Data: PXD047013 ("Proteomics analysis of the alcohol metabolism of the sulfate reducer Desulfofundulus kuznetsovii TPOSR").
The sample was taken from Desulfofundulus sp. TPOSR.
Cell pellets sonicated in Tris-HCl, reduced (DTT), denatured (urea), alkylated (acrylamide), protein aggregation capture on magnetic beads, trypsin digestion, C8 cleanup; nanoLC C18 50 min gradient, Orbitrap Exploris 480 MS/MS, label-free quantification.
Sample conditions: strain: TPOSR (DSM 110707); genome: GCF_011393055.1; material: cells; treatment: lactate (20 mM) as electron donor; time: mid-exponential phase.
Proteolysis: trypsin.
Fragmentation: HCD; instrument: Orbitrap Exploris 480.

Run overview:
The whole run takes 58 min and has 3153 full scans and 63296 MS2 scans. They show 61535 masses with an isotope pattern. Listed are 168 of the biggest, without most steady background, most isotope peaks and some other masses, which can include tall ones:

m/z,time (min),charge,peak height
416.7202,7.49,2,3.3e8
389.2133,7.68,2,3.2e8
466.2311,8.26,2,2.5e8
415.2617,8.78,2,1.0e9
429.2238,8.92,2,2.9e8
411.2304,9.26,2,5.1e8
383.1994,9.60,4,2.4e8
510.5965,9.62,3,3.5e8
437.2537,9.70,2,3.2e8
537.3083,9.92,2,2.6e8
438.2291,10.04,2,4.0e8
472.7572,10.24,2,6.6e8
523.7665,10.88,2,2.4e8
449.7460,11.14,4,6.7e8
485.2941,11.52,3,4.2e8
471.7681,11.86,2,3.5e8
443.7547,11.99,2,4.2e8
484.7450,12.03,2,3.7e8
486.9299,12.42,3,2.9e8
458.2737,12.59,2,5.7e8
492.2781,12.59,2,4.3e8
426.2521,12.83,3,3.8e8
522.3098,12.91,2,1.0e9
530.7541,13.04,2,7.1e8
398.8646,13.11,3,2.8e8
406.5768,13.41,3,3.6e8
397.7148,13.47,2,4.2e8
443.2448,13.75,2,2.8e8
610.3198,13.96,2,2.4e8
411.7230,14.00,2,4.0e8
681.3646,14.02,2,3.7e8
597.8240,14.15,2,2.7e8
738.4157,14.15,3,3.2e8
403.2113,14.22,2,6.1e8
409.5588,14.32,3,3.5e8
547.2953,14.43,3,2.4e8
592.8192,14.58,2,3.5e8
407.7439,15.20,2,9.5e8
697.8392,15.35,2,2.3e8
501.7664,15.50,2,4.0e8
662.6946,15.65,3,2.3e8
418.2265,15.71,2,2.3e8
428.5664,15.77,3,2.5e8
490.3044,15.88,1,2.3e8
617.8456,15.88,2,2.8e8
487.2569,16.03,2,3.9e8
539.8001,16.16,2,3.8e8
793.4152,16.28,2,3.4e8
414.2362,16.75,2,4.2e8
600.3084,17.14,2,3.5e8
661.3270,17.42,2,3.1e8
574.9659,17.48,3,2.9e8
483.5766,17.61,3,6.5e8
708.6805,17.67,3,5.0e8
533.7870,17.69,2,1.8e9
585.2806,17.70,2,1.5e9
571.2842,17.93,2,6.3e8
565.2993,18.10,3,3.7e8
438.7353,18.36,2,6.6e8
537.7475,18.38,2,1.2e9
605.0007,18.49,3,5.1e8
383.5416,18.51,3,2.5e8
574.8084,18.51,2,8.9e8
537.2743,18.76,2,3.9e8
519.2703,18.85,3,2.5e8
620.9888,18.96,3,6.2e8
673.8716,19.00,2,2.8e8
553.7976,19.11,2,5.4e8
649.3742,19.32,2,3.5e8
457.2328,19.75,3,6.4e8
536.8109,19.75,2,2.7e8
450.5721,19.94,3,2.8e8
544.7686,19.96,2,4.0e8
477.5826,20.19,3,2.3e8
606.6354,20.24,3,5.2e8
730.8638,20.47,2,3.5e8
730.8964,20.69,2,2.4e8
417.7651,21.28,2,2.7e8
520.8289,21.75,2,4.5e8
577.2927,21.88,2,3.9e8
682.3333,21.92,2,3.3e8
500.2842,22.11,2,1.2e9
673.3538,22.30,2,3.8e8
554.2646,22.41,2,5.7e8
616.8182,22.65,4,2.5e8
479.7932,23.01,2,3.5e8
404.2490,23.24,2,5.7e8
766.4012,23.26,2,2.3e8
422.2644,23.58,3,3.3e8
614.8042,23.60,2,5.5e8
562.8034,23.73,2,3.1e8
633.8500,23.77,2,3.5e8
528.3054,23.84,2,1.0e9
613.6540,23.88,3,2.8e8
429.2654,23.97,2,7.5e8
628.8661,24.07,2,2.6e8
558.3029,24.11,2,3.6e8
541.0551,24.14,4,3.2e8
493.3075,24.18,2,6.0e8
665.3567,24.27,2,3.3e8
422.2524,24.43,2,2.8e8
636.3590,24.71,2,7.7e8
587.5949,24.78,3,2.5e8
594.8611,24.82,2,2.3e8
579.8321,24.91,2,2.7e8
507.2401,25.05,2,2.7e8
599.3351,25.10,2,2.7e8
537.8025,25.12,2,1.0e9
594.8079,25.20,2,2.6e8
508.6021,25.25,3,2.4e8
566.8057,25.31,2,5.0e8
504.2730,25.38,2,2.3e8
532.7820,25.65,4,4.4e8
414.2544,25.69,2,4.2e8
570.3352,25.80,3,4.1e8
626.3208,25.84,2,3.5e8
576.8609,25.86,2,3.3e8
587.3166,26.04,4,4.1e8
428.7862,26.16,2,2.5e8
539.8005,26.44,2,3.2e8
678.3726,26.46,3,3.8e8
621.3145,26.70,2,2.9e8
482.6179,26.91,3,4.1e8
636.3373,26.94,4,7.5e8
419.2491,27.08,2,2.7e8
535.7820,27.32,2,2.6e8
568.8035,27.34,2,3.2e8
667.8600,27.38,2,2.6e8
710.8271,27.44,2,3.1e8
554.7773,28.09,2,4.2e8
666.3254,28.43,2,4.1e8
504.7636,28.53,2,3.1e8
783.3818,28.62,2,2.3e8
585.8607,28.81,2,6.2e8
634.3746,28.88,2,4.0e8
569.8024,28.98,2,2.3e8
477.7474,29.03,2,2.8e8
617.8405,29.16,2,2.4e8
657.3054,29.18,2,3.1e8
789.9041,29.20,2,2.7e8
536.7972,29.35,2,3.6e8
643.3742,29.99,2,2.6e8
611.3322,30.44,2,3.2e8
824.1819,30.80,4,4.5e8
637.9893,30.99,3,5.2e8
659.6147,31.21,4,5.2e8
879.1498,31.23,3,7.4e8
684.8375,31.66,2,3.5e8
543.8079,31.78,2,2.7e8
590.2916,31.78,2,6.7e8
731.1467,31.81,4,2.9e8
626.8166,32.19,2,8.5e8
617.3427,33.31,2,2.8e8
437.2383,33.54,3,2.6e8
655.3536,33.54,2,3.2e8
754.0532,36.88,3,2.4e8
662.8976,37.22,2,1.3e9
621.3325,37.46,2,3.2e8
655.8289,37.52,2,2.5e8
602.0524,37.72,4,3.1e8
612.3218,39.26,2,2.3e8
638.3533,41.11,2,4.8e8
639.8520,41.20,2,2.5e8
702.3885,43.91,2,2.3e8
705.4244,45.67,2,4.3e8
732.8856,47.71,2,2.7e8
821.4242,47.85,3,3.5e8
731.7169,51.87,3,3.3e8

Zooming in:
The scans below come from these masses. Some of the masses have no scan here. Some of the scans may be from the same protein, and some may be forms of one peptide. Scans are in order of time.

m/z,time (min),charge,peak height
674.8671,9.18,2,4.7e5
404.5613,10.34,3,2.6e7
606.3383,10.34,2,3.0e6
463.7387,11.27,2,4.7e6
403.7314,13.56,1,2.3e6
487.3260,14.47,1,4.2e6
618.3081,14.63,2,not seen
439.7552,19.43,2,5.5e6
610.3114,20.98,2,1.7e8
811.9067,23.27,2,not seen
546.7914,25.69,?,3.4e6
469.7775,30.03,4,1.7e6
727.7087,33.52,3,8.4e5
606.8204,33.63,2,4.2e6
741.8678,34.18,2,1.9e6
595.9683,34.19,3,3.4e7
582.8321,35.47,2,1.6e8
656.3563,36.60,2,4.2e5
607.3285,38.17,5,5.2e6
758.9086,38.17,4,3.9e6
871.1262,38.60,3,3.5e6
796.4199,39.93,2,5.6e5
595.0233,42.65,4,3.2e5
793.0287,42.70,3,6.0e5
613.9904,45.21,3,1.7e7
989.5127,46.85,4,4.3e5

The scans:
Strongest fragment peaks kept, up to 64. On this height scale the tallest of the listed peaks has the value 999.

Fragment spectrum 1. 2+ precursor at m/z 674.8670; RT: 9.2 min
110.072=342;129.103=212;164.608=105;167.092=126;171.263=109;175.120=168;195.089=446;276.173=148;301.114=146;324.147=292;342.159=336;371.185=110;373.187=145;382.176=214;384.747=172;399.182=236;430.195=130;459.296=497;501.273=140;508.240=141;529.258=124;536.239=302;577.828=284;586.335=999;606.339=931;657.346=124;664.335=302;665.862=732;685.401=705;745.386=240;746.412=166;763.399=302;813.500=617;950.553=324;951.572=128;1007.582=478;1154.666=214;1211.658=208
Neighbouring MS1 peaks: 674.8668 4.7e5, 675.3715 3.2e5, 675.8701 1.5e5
Potential peptides:
#1 HGFGHKVPVQSR (confidence 0.99)
Interpreted peaks:
110.07	immonium H
167.09	a2
175.12	y1
195.09	b2
324.15	b3-H2O
342.16	b3
371.19	a4
373.19	y3-NH3
399.18	b4
536.24	b5
577.83	y10^2
586.34	y5
606.34	y11^2
664.34	b6
665.86	p-H2O^2
685.40	y6
745.39	b7-H2O
763.40	b7
813.50	y7
950.55	y8
1007.58	y9

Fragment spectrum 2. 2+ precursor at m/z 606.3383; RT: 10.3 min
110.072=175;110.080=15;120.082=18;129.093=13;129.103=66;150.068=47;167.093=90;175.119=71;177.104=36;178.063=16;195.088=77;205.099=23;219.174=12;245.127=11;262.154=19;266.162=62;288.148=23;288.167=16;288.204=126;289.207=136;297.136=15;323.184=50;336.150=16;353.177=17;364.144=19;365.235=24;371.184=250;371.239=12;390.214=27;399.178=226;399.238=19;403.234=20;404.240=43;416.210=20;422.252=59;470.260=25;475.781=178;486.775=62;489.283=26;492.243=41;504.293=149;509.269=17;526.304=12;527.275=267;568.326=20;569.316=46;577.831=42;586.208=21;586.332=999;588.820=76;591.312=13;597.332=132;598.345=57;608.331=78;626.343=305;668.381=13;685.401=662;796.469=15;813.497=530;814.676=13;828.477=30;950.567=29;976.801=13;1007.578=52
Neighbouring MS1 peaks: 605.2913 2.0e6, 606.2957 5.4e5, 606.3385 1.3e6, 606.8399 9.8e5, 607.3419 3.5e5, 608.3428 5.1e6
Relative to scan 1, this peptide measures about 137.06 Da lighter. The peaks in common include that scan's y1, y5, y6, y7, y9 and y10^2. Moved by the same mass: scan 1's b3 to 205.10 (b2 here), b5 to 399.18 (b4 here), b6 to 527.28 (b5 here), b7 to 626.34 (b6 here).
Potential peptides:
#1 GFGHKVPVQSR (confidence 0.99)
Interpreted peaks:
110.07	immonium H
120.08	immonium F
167.09	internal GH-CO
175.12	y1
177.10	a2
195.09	internal GH
205.10	b2
245.13	y2-NH3
262.15	y2
266.16	internal HK
323.18	internal GHK
371.18	a4
390.21	y3
399.18	b4
422.25	internal GHKV
475.78	y8^2
489.28	y4
504.29	y9^2
509.27	b5-H2O
527.28	b5
568.33	y5-H2O
569.32	y10-NH3^2
577.83	y10^2
586.33	y5
597.33	p-H2O^2
598.35	a6
608.33	b6-H2O
626.34	b6
668.38	y6-NH3
685.40	y6
796.47	y7-NH3
813.50	y7
1007.58	y9

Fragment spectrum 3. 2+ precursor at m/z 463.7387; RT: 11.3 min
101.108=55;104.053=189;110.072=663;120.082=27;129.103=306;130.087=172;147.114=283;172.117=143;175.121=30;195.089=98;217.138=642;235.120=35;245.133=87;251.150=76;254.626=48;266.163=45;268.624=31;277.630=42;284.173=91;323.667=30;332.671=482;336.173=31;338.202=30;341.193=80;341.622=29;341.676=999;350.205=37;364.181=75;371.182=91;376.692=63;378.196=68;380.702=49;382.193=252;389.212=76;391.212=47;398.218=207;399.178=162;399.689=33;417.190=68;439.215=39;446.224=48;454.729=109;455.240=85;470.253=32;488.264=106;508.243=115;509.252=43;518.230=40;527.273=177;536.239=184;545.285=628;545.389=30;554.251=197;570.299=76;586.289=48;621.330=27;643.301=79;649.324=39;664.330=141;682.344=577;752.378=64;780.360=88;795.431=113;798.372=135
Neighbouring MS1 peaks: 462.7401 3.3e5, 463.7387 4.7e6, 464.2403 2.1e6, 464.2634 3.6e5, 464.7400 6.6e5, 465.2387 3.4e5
Potential peptides:
#1 MLHGFGHK (confidence 0.99)
Interpreted peaks:
101.11	immonium K
104.05	immonium M
110.07	immonium H
120.08	immonium F
129.10	y1-H2O
130.09	y1-NH3
147.11	y1
195.09	internal HG
217.14	a2
245.13	b2
251.15	internal LH
266.16	y2-H2O
284.17	y2
341.19	y3
341.68	y6^2
364.18	b3-H2O
382.19	b3
398.22	y7^2
399.18	internal HGFG
439.22	b4
454.73	p-H2O^2
455.24	internal LHGF
470.25	y4-H2O
488.26	y4
545.29	y5
586.29	b5
643.30	b6
682.34	y6
780.36	b7
795.43	y7

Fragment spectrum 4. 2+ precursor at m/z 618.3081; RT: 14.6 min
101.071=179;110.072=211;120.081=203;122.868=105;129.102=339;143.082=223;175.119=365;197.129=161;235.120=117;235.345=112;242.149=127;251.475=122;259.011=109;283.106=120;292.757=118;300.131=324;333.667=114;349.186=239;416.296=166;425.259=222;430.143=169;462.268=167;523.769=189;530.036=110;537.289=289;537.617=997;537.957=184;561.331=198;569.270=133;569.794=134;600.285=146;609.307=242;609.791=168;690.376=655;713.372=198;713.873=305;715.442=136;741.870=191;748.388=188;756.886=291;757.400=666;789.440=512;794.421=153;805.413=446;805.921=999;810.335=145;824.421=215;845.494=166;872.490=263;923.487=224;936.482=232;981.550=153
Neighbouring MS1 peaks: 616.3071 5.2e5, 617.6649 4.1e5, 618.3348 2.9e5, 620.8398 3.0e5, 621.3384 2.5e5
Potential peptides:
#1 NGQM[Oxidation]VEVISSR (confidence 0.99)
Interpreted peaks:
101.07	immonium Q
175.12	y1
283.11	b3-NH3
300.13	b3
349.19	y3
430.14	b4-NH3
462.27	y4
523.77	y9-H2O^2
561.33	y5
609.31	p-H2O^2
609.79	p-NH3^2
690.38	y6
789.44	y7
936.48	y8

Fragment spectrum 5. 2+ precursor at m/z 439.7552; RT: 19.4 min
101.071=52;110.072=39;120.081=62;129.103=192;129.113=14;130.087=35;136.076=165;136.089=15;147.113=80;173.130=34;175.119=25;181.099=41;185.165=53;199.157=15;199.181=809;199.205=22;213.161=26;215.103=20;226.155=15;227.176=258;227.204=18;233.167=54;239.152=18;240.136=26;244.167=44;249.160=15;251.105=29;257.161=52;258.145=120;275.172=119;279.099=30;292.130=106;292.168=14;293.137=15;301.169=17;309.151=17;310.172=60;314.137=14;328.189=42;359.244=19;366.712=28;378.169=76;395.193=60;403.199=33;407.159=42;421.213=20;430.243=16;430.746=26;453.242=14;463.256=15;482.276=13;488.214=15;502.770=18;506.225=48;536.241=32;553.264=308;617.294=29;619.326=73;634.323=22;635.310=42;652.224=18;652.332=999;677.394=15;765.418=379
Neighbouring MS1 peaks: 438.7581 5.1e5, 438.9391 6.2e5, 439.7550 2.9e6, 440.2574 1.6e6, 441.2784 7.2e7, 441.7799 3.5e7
Potential peptides:
#1 LLVDYQK (confidence 0.80)
Interpreted peaks:
101.07	immonium Q
129.10	y1-H2O
130.09	y1-NH3
136.08	immonium Y
147.11	y1
185.17	internal LV-CO
199.18	a2
213.16	internal LV
215.10	internal VD
227.18	b2
251.11	internal DY-CO
257.16	y2-H2O
258.15	y2-NH3
275.17	y2
279.10	internal DY
292.13	internal YQ
328.19	internal LVD
378.17	internal VDY
407.16	internal DYQ
421.21	y3-NH3
430.75	p-H2O^2
506.23	internal VDYQ
536.24	y4-NH3
553.26	y4
634.32	y5-H2O
635.31	y5-NH3
652.33	y5
765.42	y6

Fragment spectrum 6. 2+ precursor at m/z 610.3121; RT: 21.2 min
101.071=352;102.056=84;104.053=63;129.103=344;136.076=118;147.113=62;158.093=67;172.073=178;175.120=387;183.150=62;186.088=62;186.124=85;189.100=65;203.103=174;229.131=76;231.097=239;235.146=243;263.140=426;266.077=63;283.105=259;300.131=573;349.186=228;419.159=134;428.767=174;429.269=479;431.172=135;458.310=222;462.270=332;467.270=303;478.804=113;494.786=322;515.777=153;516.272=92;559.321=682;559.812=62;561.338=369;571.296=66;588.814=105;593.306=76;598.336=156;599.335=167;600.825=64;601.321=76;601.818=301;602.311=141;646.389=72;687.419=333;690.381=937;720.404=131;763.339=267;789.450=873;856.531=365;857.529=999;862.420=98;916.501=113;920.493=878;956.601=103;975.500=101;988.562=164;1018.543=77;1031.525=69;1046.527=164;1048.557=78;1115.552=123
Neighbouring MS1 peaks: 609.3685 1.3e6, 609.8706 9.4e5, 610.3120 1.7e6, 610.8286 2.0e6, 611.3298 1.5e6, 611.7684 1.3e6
Relative to scan 4, the neutral mass is about 15.99 Da lighter. The peaks in common include that scan's b3, y1, y3, y4, y5, y6 and y7. Moved by the same mass: that scan's y8 to 920.49.
Potential peptides:
#1 NGQMVEVISSR (confidence 0.99)
Interpreted peaks:
101.07	immonium Q
102.06	immonium E
104.05	immonium M
158.09	y1-NH3
172.07	b2
175.12	y1
283.11	b3-NH3
300.13	b3
349.19	y3
431.17	b4
462.27	y4
515.78	y9-H2O^2
561.34	y5
690.38	y6
789.45	y7
920.49	y8
1031.53	y9-NH3
1048.56	y9

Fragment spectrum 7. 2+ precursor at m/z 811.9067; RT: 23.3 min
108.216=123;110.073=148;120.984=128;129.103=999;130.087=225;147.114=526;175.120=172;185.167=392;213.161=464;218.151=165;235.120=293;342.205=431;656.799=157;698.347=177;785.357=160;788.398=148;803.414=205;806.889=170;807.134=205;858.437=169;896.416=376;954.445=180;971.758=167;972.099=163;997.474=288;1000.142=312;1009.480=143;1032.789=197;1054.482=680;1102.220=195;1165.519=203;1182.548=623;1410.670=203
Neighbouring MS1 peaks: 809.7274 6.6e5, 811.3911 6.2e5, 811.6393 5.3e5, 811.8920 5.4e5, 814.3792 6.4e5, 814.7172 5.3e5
Potential peptides:
#1 LVEVQGTGEEASFTR (confidence 0.99)
Interpreted peaks:
175.12	y1
185.17	a2
213.16	b2
342.21	b3
896.42	y8
997.47	y9
1054.48	y10
1165.52	y11-NH3
1182.55	y11
1410.67	y13

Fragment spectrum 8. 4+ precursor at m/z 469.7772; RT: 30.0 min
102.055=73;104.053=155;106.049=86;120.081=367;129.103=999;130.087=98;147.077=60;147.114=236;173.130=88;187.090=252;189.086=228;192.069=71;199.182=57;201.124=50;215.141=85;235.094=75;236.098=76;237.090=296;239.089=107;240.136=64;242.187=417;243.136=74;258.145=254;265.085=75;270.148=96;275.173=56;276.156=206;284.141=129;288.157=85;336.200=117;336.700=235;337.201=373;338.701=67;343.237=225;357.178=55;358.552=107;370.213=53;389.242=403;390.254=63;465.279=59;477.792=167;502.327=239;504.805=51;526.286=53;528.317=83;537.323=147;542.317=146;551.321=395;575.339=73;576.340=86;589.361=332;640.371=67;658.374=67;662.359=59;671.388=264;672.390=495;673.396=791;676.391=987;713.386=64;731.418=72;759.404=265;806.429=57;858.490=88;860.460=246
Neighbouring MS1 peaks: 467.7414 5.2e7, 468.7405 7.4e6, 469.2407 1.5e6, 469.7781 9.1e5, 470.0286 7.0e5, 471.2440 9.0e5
Potential peptides:
#1 LKTPSGKIEFVSSLLEK (confidence 0.99)
Interpreted peaks:
102.06	immonium E
120.08	immonium F
129.10	y1-H2O
130.09	y1-NH3
147.11	y1
242.19	b2
258.15	y2-H2O
270.15	internal SSL-H2O
276.16	y2
288.16	internal SSL
338.70	y6^2
343.24	b3
370.21	internal PSGK
389.24	y3
465.28	p-H2O^4
477.79	b9^2
502.33	y4
526.29	y9^2
542.32	b10-H2O^2
551.32	b10^2
589.36	y5
658.37	y6-H2O
676.39	y6

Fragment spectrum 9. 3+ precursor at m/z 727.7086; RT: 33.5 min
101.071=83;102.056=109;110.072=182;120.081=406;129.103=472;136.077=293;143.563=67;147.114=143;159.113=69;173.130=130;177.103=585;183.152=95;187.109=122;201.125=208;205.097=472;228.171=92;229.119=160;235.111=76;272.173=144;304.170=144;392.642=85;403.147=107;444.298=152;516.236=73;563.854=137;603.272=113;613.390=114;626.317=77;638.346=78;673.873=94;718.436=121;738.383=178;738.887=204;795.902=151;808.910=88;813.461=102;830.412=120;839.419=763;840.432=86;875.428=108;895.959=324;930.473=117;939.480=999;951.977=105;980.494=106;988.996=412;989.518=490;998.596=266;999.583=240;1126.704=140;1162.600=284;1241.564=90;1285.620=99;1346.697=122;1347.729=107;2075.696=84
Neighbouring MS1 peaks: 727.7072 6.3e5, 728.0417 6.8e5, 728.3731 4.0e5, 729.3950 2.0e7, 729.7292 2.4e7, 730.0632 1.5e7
Potential peptides:
#1 GFVSLSDEAIYWD[Dehydrated]RKDGIK (confidence 0.50)
#2 GFVSLSDEAIYWDRKD[Dehydrated]GIK (confidence 0.40)
Interpreted peaks (top candidate):
102.06	immonium E
120.08	immonium F
129.10	y1-H2O
136.08	immonium Y
147.11	y1
159.11	y3^2
173.13	internal SL-CO
177.10	a2
187.11	internal VS
201.13	internal SL
205.10	b2
304.17	b3
403.15	internal SDEA
603.27	internal YWD[Dehydrated]R
638.35	y10^2
673.87	y11^2
738.38	y12^2
738.89	y12^2 13C
795.90	y13^2
813.46	y7
830.41	y14-H2O^2
839.42	y14^2
875.43	b15^2
895.96	y15^2
930.47	y16-H2O^2
939.48	y16^2
980.49	y17-NH3^2
989.00	y17^2
1162.60	y9
1346.70	y11

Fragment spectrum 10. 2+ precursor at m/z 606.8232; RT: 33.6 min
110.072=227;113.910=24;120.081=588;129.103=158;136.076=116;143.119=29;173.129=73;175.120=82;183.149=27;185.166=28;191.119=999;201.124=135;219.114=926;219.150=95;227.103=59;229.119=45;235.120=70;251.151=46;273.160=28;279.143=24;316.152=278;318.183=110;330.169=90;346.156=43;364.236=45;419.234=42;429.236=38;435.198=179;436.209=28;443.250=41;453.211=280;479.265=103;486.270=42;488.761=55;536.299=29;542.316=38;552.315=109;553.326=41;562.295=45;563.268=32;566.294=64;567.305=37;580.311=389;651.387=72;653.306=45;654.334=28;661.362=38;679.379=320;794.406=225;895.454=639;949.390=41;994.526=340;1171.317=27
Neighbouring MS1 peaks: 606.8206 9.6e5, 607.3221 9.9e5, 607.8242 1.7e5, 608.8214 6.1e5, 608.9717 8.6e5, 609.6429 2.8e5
Potential peptides:
#1 AFVTDLIHPEA (confidence 0.90)
Interpreted peaks:
110.07	immonium H
120.08	immonium F
173.13	internal VT-CO
191.12	a2
201.12	internal VT
219.11	b2
227.10	internal PE
229.12	internal DL
235.12	internal HP
251.15	internal IH
316.15	y3
318.18	b3
330.17	internal TDL
364.24	internal LIH
419.23	b4
429.24	internal VTDL
435.20	y4-H2O
443.25	internal TDLI
453.21	y4
479.27	internal DLIH
488.76	b9-H2O^2
562.30	b10^2
566.29	y5
661.36	y6-H2O
679.38	y6
794.41	y7
895.45	y8

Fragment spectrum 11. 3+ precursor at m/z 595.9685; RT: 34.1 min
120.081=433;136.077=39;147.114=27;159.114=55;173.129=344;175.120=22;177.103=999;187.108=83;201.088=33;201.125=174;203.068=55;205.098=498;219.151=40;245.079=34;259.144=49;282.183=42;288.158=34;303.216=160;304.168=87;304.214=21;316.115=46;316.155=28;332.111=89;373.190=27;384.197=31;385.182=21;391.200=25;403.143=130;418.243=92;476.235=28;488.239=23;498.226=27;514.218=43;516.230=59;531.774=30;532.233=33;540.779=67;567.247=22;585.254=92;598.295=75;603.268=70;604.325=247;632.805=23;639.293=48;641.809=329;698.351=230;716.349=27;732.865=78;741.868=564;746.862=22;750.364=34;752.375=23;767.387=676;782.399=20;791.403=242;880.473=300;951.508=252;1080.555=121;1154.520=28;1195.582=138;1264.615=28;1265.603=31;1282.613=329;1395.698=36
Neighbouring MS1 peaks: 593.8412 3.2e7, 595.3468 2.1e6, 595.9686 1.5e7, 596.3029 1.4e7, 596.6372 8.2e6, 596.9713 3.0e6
Potential peptides:
#1 GFVSLSDEAIYWDRK (confidence 0.99)
Interpreted peaks:
120.08	immonium F
136.08	immonium Y
147.11	y1
159.11	internal VS-CO
173.13	internal SL-CO
177.10	a2
187.11	internal VS
201.09	internal EA
201.13	internal SL
203.07	internal SD
205.10	b2
245.08	internal DE
288.16	internal SLS
303.22	y2
304.17	b3
316.12	internal DEA
332.11	internal SDE
373.19	b4-H2O
384.20	y5^2
391.20	b4
418.24	y3
531.77	y8-H2O^2
540.78	y8^2
598.30	y9^2
604.33	y4
632.81	y10-H2O^2
641.81	y10^2
698.35	y11^2
732.87	y12-H2O^2
741.87	y12^2
750.36	y5-NH3
767.39	y5
782.40	y13-H2O^2
791.40	y13^2
880.47	y6
951.51	y7
1080.56	y8
1195.58	y9
1282.61	y10
1395.70	y11

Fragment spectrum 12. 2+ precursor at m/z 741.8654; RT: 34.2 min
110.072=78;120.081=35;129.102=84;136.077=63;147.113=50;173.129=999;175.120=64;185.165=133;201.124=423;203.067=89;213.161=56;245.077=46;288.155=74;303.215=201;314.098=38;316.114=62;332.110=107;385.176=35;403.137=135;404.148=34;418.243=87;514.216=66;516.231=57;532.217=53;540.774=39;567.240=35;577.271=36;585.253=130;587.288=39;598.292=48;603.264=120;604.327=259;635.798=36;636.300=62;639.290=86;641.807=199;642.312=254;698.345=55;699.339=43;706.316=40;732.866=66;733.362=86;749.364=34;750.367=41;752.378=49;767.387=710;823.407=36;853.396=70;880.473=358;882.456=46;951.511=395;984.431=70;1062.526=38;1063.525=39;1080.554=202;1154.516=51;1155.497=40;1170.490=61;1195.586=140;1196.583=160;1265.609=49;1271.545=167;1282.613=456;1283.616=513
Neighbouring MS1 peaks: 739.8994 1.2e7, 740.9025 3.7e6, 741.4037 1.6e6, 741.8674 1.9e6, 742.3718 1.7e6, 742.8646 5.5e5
Against scan 11, the neutral mass is about 303.17 Da lighter. The two peak together, so the shorter may have broken off the longer in the ion source. The peaks in common include scan 11's y7, y8, y8^2, y9, y9^2, y10, y10^2 and y11^2.
Potential peptides:
#1 SLSDEAIYWDRK (confidence 0.99)
Interpreted peaks:
129.10	y1-H2O
136.08	immonium Y
147.11	y1
173.13	a2
201.12	b2
203.07	internal SD
245.08	internal DE
288.16	b3
303.22	y2
314.10	internal SDE-H2O
316.11	internal DEA
332.11	internal SDE
385.18	b4-H2O
418.24	y3
514.22	b5-H2O
540.77	y8^2
585.25	b6-H2O
587.29	y4-NH3
598.29	y9^2
603.26	b6
604.33	y4
641.81	y10^2
642.31	y10^2 13C
698.35	y11^2
732.87	p-H2O^2
733.36	p-NH3^2
750.37	y5-NH3
767.39	y5
880.47	y6
951.51	y7
1062.53	y8-H2O
1063.53	y8-NH3
1080.55	y8
1195.59	y9
1196.58	y9 13C
1282.61	y10
1283.62	y10 13C

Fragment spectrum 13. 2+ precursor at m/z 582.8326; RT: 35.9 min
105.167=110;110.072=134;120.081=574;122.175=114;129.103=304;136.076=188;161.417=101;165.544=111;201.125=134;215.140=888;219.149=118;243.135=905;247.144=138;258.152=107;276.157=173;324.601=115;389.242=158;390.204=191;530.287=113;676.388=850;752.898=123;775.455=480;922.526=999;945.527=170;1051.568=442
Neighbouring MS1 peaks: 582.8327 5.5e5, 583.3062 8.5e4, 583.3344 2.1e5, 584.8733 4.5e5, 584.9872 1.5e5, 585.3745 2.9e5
Against scan 8, the neutral mass is about 711.43 Da lighter. Recurring here: scan 8's y2, y3 and y6.
Potential peptides:
#1 IEFVSSLLEK (confidence 0.99)
Interpreted peaks:
120.08	immonium F
129.10	y1-H2O
201.13	internal SL
215.14	a2
219.15	internal FV-CO
243.14	b2
247.14	internal FV
276.16	y2
389.24	y3
390.20	b3
676.39	y6
775.46	y7
922.53	y8
1051.57	y9

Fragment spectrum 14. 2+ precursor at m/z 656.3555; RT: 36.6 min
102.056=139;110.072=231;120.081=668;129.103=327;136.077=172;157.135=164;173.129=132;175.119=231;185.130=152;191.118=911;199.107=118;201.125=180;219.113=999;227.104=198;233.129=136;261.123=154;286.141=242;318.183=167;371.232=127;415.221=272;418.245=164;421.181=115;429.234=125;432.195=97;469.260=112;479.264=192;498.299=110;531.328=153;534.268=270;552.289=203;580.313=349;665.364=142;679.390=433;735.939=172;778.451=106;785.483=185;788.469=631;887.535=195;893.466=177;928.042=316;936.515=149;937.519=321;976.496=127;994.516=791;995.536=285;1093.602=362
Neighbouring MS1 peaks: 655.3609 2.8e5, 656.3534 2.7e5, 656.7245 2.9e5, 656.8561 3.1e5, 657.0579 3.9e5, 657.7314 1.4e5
Compared with scan 10, the neutral mass is about 99.06 Da heavier. The peaks in common include that scan's b2 and b3. Moved by the same mass: scan 10's y3 to 415.22 (y4 here), y5 to 665.36 (y6 here), y6 to 778.45 (y7 here), y7 to 893.47 (y8 here), y8 to 994.52 (y9 here).
Potential peptides:
#1 AFVTDLIHPEAV (confidence 0.99)
Interpreted peaks:
102.06	immonium E
110.07	immonium H
120.08	immonium F
173.13	internal VT-CO
191.12	a2
199.11	internal PE-CO
201.13	internal VT
219.11	b2
227.10	internal PE
318.18	b3
415.22	y4
429.23	internal VTDL
479.26	internal DLIH
534.27	y5-H2O
665.36	y6
778.45	y7
893.47	y8
994.52	y9
1093.60	y10

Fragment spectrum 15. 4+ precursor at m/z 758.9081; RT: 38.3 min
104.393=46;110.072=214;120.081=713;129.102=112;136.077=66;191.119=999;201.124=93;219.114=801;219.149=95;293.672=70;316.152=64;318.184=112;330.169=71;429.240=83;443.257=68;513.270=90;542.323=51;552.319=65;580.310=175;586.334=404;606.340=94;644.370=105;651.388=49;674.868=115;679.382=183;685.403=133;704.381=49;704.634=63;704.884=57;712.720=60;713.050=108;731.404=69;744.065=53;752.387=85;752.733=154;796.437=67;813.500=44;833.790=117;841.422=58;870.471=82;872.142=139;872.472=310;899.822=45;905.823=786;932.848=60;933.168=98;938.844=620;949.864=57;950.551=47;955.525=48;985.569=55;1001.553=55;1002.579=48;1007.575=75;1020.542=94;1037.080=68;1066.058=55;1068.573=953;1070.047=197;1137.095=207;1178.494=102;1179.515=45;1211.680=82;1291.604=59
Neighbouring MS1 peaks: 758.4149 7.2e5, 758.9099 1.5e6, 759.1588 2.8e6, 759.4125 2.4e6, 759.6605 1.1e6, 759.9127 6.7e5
Compared with scan 1, the neutral mass is about 1683.88 Da heavier. The peaks in common include scan 1's y5, y6, y7, y8, y9 and y11^2.
Potential peptides:
#1 AFVTDLIHPEAVFMLHGFGHKVPVQSR (confidence 0.99)
Interpreted peaks:
110.07	immonium H
120.08	immonium F
191.12	a2
201.12	internal VT
219.11	b2
293.67	y5^2
316.15	internal VTD
318.18	b3
330.17	internal TDL
429.24	internal VTDL
443.26	internal TDLI
586.33	y5
606.34	y11^2
674.87	y12^2
685.40	y6
704.38	y25^4
704.63	y25^4 13C
704.88	y25^4 13C2
712.72	y19^3
713.05	y19^3 13C
731.40	y13^2
813.50	y7
833.79	y22^3
870.47	y15^2
872.14	y23^3
872.47	y23^3 13C
905.82	y24^3
938.84	y25^3
950.55	y8
955.53	y17^2
1007.58	y9
1068.57	y19^2
1137.10	y20^2
1211.68	y11

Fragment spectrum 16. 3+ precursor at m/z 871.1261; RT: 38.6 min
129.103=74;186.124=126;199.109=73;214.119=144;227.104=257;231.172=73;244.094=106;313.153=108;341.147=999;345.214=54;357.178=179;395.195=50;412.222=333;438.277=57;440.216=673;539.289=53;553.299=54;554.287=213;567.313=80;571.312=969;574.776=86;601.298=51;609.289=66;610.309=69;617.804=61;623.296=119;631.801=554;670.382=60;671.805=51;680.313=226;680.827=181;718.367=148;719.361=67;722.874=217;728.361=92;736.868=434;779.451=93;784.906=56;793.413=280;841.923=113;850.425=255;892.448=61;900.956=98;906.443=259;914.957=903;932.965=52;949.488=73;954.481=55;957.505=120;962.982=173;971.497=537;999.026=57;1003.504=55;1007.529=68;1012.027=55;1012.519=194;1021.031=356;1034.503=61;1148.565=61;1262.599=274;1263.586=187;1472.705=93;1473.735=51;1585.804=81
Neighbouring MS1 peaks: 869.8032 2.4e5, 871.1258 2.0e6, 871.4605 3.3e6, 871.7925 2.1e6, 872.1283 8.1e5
Potential peptides:
#1 TAAHTHVSTQNNPLLNELVPENVL (confidence 0.99)
Interpreted peaks:
186.12	internal NV-CO
199.11	internal PE-CO
214.12	internal NV
227.10	internal PE
231.17	y2
244.09	internal NE
341.15	internal PEN
345.21	y3
357.18	internal LNE
438.28	internal NPLL
440.22	internal VPEN
553.30	y5-H2O
554.29	y5-NH3
567.31	internal PLLNE
571.31	y5
574.78	b11^2
623.30	b12-NH3^2
631.80	b12^2
670.38	y6
671.81	b13-NH3^2
680.31	b13^2
718.37	b7
728.36	b14-NH3^2
736.87	b14^2
784.91	b15-NH3^2
793.41	b15^2
841.92	b16-NH3^2
850.43	b16^2
906.44	b9
914.96	b17^2
962.98	b18-NH3^2
971.50	b18^2
1012.03	b19-H2O^2
1012.52	b19-NH3^2
1021.03	b19^2
1034.50	b10
1148.57	b11
1262.60	b12
1472.71	b14
1585.80	b15

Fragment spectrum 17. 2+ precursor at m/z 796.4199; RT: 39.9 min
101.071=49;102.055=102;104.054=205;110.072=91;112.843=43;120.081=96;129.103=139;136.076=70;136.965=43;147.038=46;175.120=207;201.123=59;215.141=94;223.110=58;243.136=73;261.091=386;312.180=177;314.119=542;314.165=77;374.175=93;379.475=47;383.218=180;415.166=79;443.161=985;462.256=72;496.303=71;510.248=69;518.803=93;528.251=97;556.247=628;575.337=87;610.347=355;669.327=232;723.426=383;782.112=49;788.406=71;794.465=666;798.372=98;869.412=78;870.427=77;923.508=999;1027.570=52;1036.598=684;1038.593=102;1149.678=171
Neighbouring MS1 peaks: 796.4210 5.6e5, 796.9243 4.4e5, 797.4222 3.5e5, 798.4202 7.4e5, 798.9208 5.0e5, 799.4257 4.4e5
Potential peptides: unassigned

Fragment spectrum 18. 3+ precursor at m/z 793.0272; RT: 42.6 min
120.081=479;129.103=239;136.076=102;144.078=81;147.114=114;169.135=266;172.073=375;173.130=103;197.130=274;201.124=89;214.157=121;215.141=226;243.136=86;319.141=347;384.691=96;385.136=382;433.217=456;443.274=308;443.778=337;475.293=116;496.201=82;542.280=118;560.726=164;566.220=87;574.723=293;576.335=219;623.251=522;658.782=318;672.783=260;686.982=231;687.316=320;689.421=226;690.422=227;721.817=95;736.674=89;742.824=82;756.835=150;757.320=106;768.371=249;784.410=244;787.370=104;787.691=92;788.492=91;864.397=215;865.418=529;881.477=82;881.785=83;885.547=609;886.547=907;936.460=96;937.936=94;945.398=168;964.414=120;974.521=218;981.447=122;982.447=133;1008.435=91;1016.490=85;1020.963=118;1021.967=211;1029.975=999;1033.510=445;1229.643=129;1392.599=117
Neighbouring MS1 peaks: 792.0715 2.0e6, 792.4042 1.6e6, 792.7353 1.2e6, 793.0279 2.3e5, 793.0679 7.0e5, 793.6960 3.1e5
Potential peptides:
#1 NGFPSFPAYEPVPAPPEGYFR plus a calcium ion in place of two protons (+37.947 Da), site not determined (confidence 0.90)
Interpreted peaks:
120.08	immonium F
136.08	immonium Y
144.08	a2
172.07	b2
319.14	b3
384.69	y6^2
433.22	y7^2
542.28	y4
686.98	y18^3
687.32	y18^3 13C
768.37	y6
787.37	p-NH3^3
864.40	y15^2
865.42	y7
936.46	y8
937.94	y16^2
964.41	b9-NH3
981.45	b9
982.45	b9 13C
1016.49	y9-NH3
1020.96	y18-H2O^2
1029.98	y18^2
1033.51	y9
1229.64	y11

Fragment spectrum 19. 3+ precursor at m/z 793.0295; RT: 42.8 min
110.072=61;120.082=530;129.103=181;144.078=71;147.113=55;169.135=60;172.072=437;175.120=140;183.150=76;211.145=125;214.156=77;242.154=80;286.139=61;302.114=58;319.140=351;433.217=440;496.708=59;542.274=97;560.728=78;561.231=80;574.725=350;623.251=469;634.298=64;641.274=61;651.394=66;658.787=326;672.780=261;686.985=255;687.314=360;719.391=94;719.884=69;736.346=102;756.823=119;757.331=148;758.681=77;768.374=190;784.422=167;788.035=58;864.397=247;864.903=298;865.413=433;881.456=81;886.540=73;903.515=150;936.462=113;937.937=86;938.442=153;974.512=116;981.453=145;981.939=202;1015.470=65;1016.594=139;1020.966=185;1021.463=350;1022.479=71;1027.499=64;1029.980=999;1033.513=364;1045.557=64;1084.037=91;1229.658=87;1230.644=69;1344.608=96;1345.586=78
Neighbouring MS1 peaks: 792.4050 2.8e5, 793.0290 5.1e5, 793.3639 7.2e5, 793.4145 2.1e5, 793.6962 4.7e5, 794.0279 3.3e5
The same precursor as scan 18 and at about the same time. The peaks in common include scan 18's y7^2, y8, y9, y11, y15^2, y16^2, y18^2 and y18^3.
Potential peptides:
#1 NGFPSFPAYEPVPAPPEGYFR + a calcium ion in place of two protons (+37.947 Da) (site open) (confidence 0.90)
Interpreted peaks:
120.08	immonium F
144.08	a2
172.07	b2
175.12	y1
302.11	b3-NH3
319.14	b3
433.22	y7^2
542.27	y4
686.99	y18^3
687.31	y18^3 13C
768.37	y6
864.40	y15^2
864.90	y15^2 13C
865.41	y7
936.46	y8
937.94	y16^2
938.44	y16^2 13C
981.45	b9
1020.97	y18-H2O^2
1021.46	y18-NH3^2
1029.98	y18^2
1033.51	y9
1229.66	y11

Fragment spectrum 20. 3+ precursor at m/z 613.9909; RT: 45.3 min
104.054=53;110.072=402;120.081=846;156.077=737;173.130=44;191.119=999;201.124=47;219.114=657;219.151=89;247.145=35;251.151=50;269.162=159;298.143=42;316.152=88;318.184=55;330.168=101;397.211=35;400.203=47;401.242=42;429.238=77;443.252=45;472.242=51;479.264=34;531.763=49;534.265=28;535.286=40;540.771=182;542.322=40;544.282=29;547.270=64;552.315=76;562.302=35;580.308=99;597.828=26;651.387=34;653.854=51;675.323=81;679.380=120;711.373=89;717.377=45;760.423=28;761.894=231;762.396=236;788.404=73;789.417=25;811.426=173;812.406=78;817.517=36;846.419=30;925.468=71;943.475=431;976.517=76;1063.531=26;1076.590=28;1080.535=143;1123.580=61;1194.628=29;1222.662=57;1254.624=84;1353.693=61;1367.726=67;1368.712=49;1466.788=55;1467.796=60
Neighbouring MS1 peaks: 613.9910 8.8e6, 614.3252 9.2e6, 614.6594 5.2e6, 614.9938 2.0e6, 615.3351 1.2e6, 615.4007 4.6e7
Compared with scan 14, the neutral mass is about 528.25 Da heavier. Shared peaks include scan 14's b2 and b3. Moved by the same mass: that scan's y4 to 943.48 (y8 here).
Potential peptides:
#1 AFVTDLIHPEAVFMLH (confidence 0.99)
Interpreted peaks:
104.05	immonium M
110.07	immonium H
120.08	immonium F
156.08	y1
173.13	internal VT-CO
191.12	a2
201.12	internal VT
219.11	b2
219.15	internal FV-CO
247.15	internal FV
251.15	y2-H2O
269.16	y2
298.14	internal PEA
316.15	internal VTD
318.18	b3
330.17	internal TDL
397.21	internal PEAV
400.20	y3
429.24	internal VTDL
443.25	internal TDLI
472.24	y8^2
479.26	internal DLIH
531.76	y9-H2O^2
534.27	b5
540.77	y9^2
544.28	internal PEAVF
547.27	y4
562.30	b10^2
653.85	y11^2
675.32	internal PEAVFM
711.37	y12^2
717.38	y6
760.42	b7
761.89	y13^2
762.40	y13^2 13C
811.43	y14^2
846.42	y7
925.47	y8-H2O
943.48	y8
976.52	b9-H2O
1080.54	y9
1123.58	b10
1194.63	b11

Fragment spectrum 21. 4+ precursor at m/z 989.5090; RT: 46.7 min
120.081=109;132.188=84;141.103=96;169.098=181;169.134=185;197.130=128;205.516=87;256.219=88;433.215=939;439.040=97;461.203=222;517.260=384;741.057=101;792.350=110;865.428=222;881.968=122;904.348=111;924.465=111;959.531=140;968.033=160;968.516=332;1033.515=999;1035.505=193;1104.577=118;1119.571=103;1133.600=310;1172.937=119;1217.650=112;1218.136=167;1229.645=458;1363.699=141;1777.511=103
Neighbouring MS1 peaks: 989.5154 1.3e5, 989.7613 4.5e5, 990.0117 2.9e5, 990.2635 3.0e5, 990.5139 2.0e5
Compared with scan 19, the neutral mass is about 1577.94 Da heavier. The peaks in common include that scan's y7, y7^2, y9 and y11.
Potential peptides:
#1 TPSGKIEFVSSLLEKNGFPSFPAYEPVPAPPEGYFR (confidence 0.60)
Interpreted peaks:
120.08	immonium F
141.10	internal PA-CO
169.10	internal PA
169.13	internal PV-CO
197.13	internal PV
433.22	y7^2
517.26	y9^2
865.43	y7
959.53	b9
968.03	b18^2
1033.52	y9
1133.60	b11
1217.65	b23^2
1229.65	y11
1363.70	b25^2

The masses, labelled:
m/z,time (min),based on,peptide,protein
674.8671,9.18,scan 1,HGFGHKVPVQSR,Thiosulfate reductase / polysulfide reductase chain A (A0A1M6AHT1)
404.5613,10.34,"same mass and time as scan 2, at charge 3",GFGHKVPVQSR,Thiosulfate reductase / polysulfide reductase chain A (A0A1M6AHT1)
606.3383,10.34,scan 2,GFGHKVPVQSR,Thiosulfate reductase / polysulfide reductase chain A (A0A1M6AHT1)
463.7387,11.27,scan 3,MLHGFGHK,Thiosulfate reductase / polysulfide reductase chain A (A0A1M6AHT1)
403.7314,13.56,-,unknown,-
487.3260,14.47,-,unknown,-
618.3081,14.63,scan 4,NGQM[Oxidation]VEVISSR,Thiosulfate reductase / polysulfide reductase chain A (A0A1M6AHT1)
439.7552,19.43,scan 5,LLVDYQK (uncertain),"rph, if the peptide is right"
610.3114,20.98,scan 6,NGQMVEVISSR,Thiosulfate reductase / polysulfide reductase chain A (A0A1M6AHT1)
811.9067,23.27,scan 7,LVEVQGTGEEASFTR,rph
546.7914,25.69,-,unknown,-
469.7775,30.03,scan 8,LKTPSGKIEFVSSLLEK,Thiosulfate reductase / polysulfide reductase chain A (A0A1M6AHT1)
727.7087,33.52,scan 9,GFVSLSDEAIYWD[Dehydrated]RKDGIK (site uncertain),Thiosulfate reductase / polysulfide reductase chain A (A0A1M6AHT1)
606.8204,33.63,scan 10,AFVTDLIHPEA,Thiosulfate reductase / polysulfide reductase chain A (A0A1M6AHT1)
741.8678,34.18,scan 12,SLSDEAIYWDRK,Thiosulfate reductase / polysulfide reductase chain A (A0A1M6AHT1)
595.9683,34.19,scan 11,GFVSLSDEAIYWDRK,Thiosulfate reductase / polysulfide reductase chain A (A0A1M6AHT1)
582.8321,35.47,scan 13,IEFVSSLLEK,Thiosulfate reductase / polysulfide reductase chain A (A0A1M6AHT1)
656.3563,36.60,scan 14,AFVTDLIHPEAV,Thiosulfate reductase / polysulfide reductase chain A (A0A1M6AHT1)
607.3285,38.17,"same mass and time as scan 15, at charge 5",AFVTDLIHPEAVFMLHGFGHKVPVQSR,Thiosulfate reductase / polysulfide reductase chain A (A0A1M6AHT1)
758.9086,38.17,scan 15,AFVTDLIHPEAVFMLHGFGHKVPVQSR,Thiosulfate reductase / polysulfide reductase chain A (A0A1M6AHT1)
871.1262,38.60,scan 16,TAAHTHVSTQNNPLLNELVPENVL,Thiosulfate reductase / polysulfide reductase chain A (A0A1M6AHT1)
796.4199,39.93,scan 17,unknown,-
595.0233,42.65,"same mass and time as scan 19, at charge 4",NGFPSFPAYEPVPAPPEGYFR with a calcium ion in place of two protons (+37.947 Da) (unlocalised),Thiosulfate reductase / polysulfide reductase chain A (A0A1M6AHT1)
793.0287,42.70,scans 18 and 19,"NGFPSFPAYEPVPAPPEGYFR and a calcium ion in place of two protons (+37.947 Da), position not fixed by the fragments",Thiosulfate reductase / polysulfide reductase chain A (A0A1M6AHT1)
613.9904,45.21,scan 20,AFVTDLIHPEAVFMLH,Thiosulfate reductase / polysulfide reductase chain A (A0A1M6AHT1)
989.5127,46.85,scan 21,TPSGKIEFVSSLLEKNGFPSFPAYEPVPAPPEGYFR (uncertain),"Thiosulfate reductase / polysulfide reductase chain A (A0A1M6AHT1), if the peptide is right"

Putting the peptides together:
- Scans 1, 2, 3, 4, 6, 8, 9, 10, 11, 12, 13, 14, 15, 16, 18, 19 and 20: 15 peptides of Thiosulfate reductase / polysulfide reductase chain A (SAMN02745219_00144, A0A1M6AHT1, Desulfofundulus thermosubterraneus). These scans cover residues 516-572, 578-601, 615-625 and 632-658 of its 694 residues. Scan 21 may belong here too.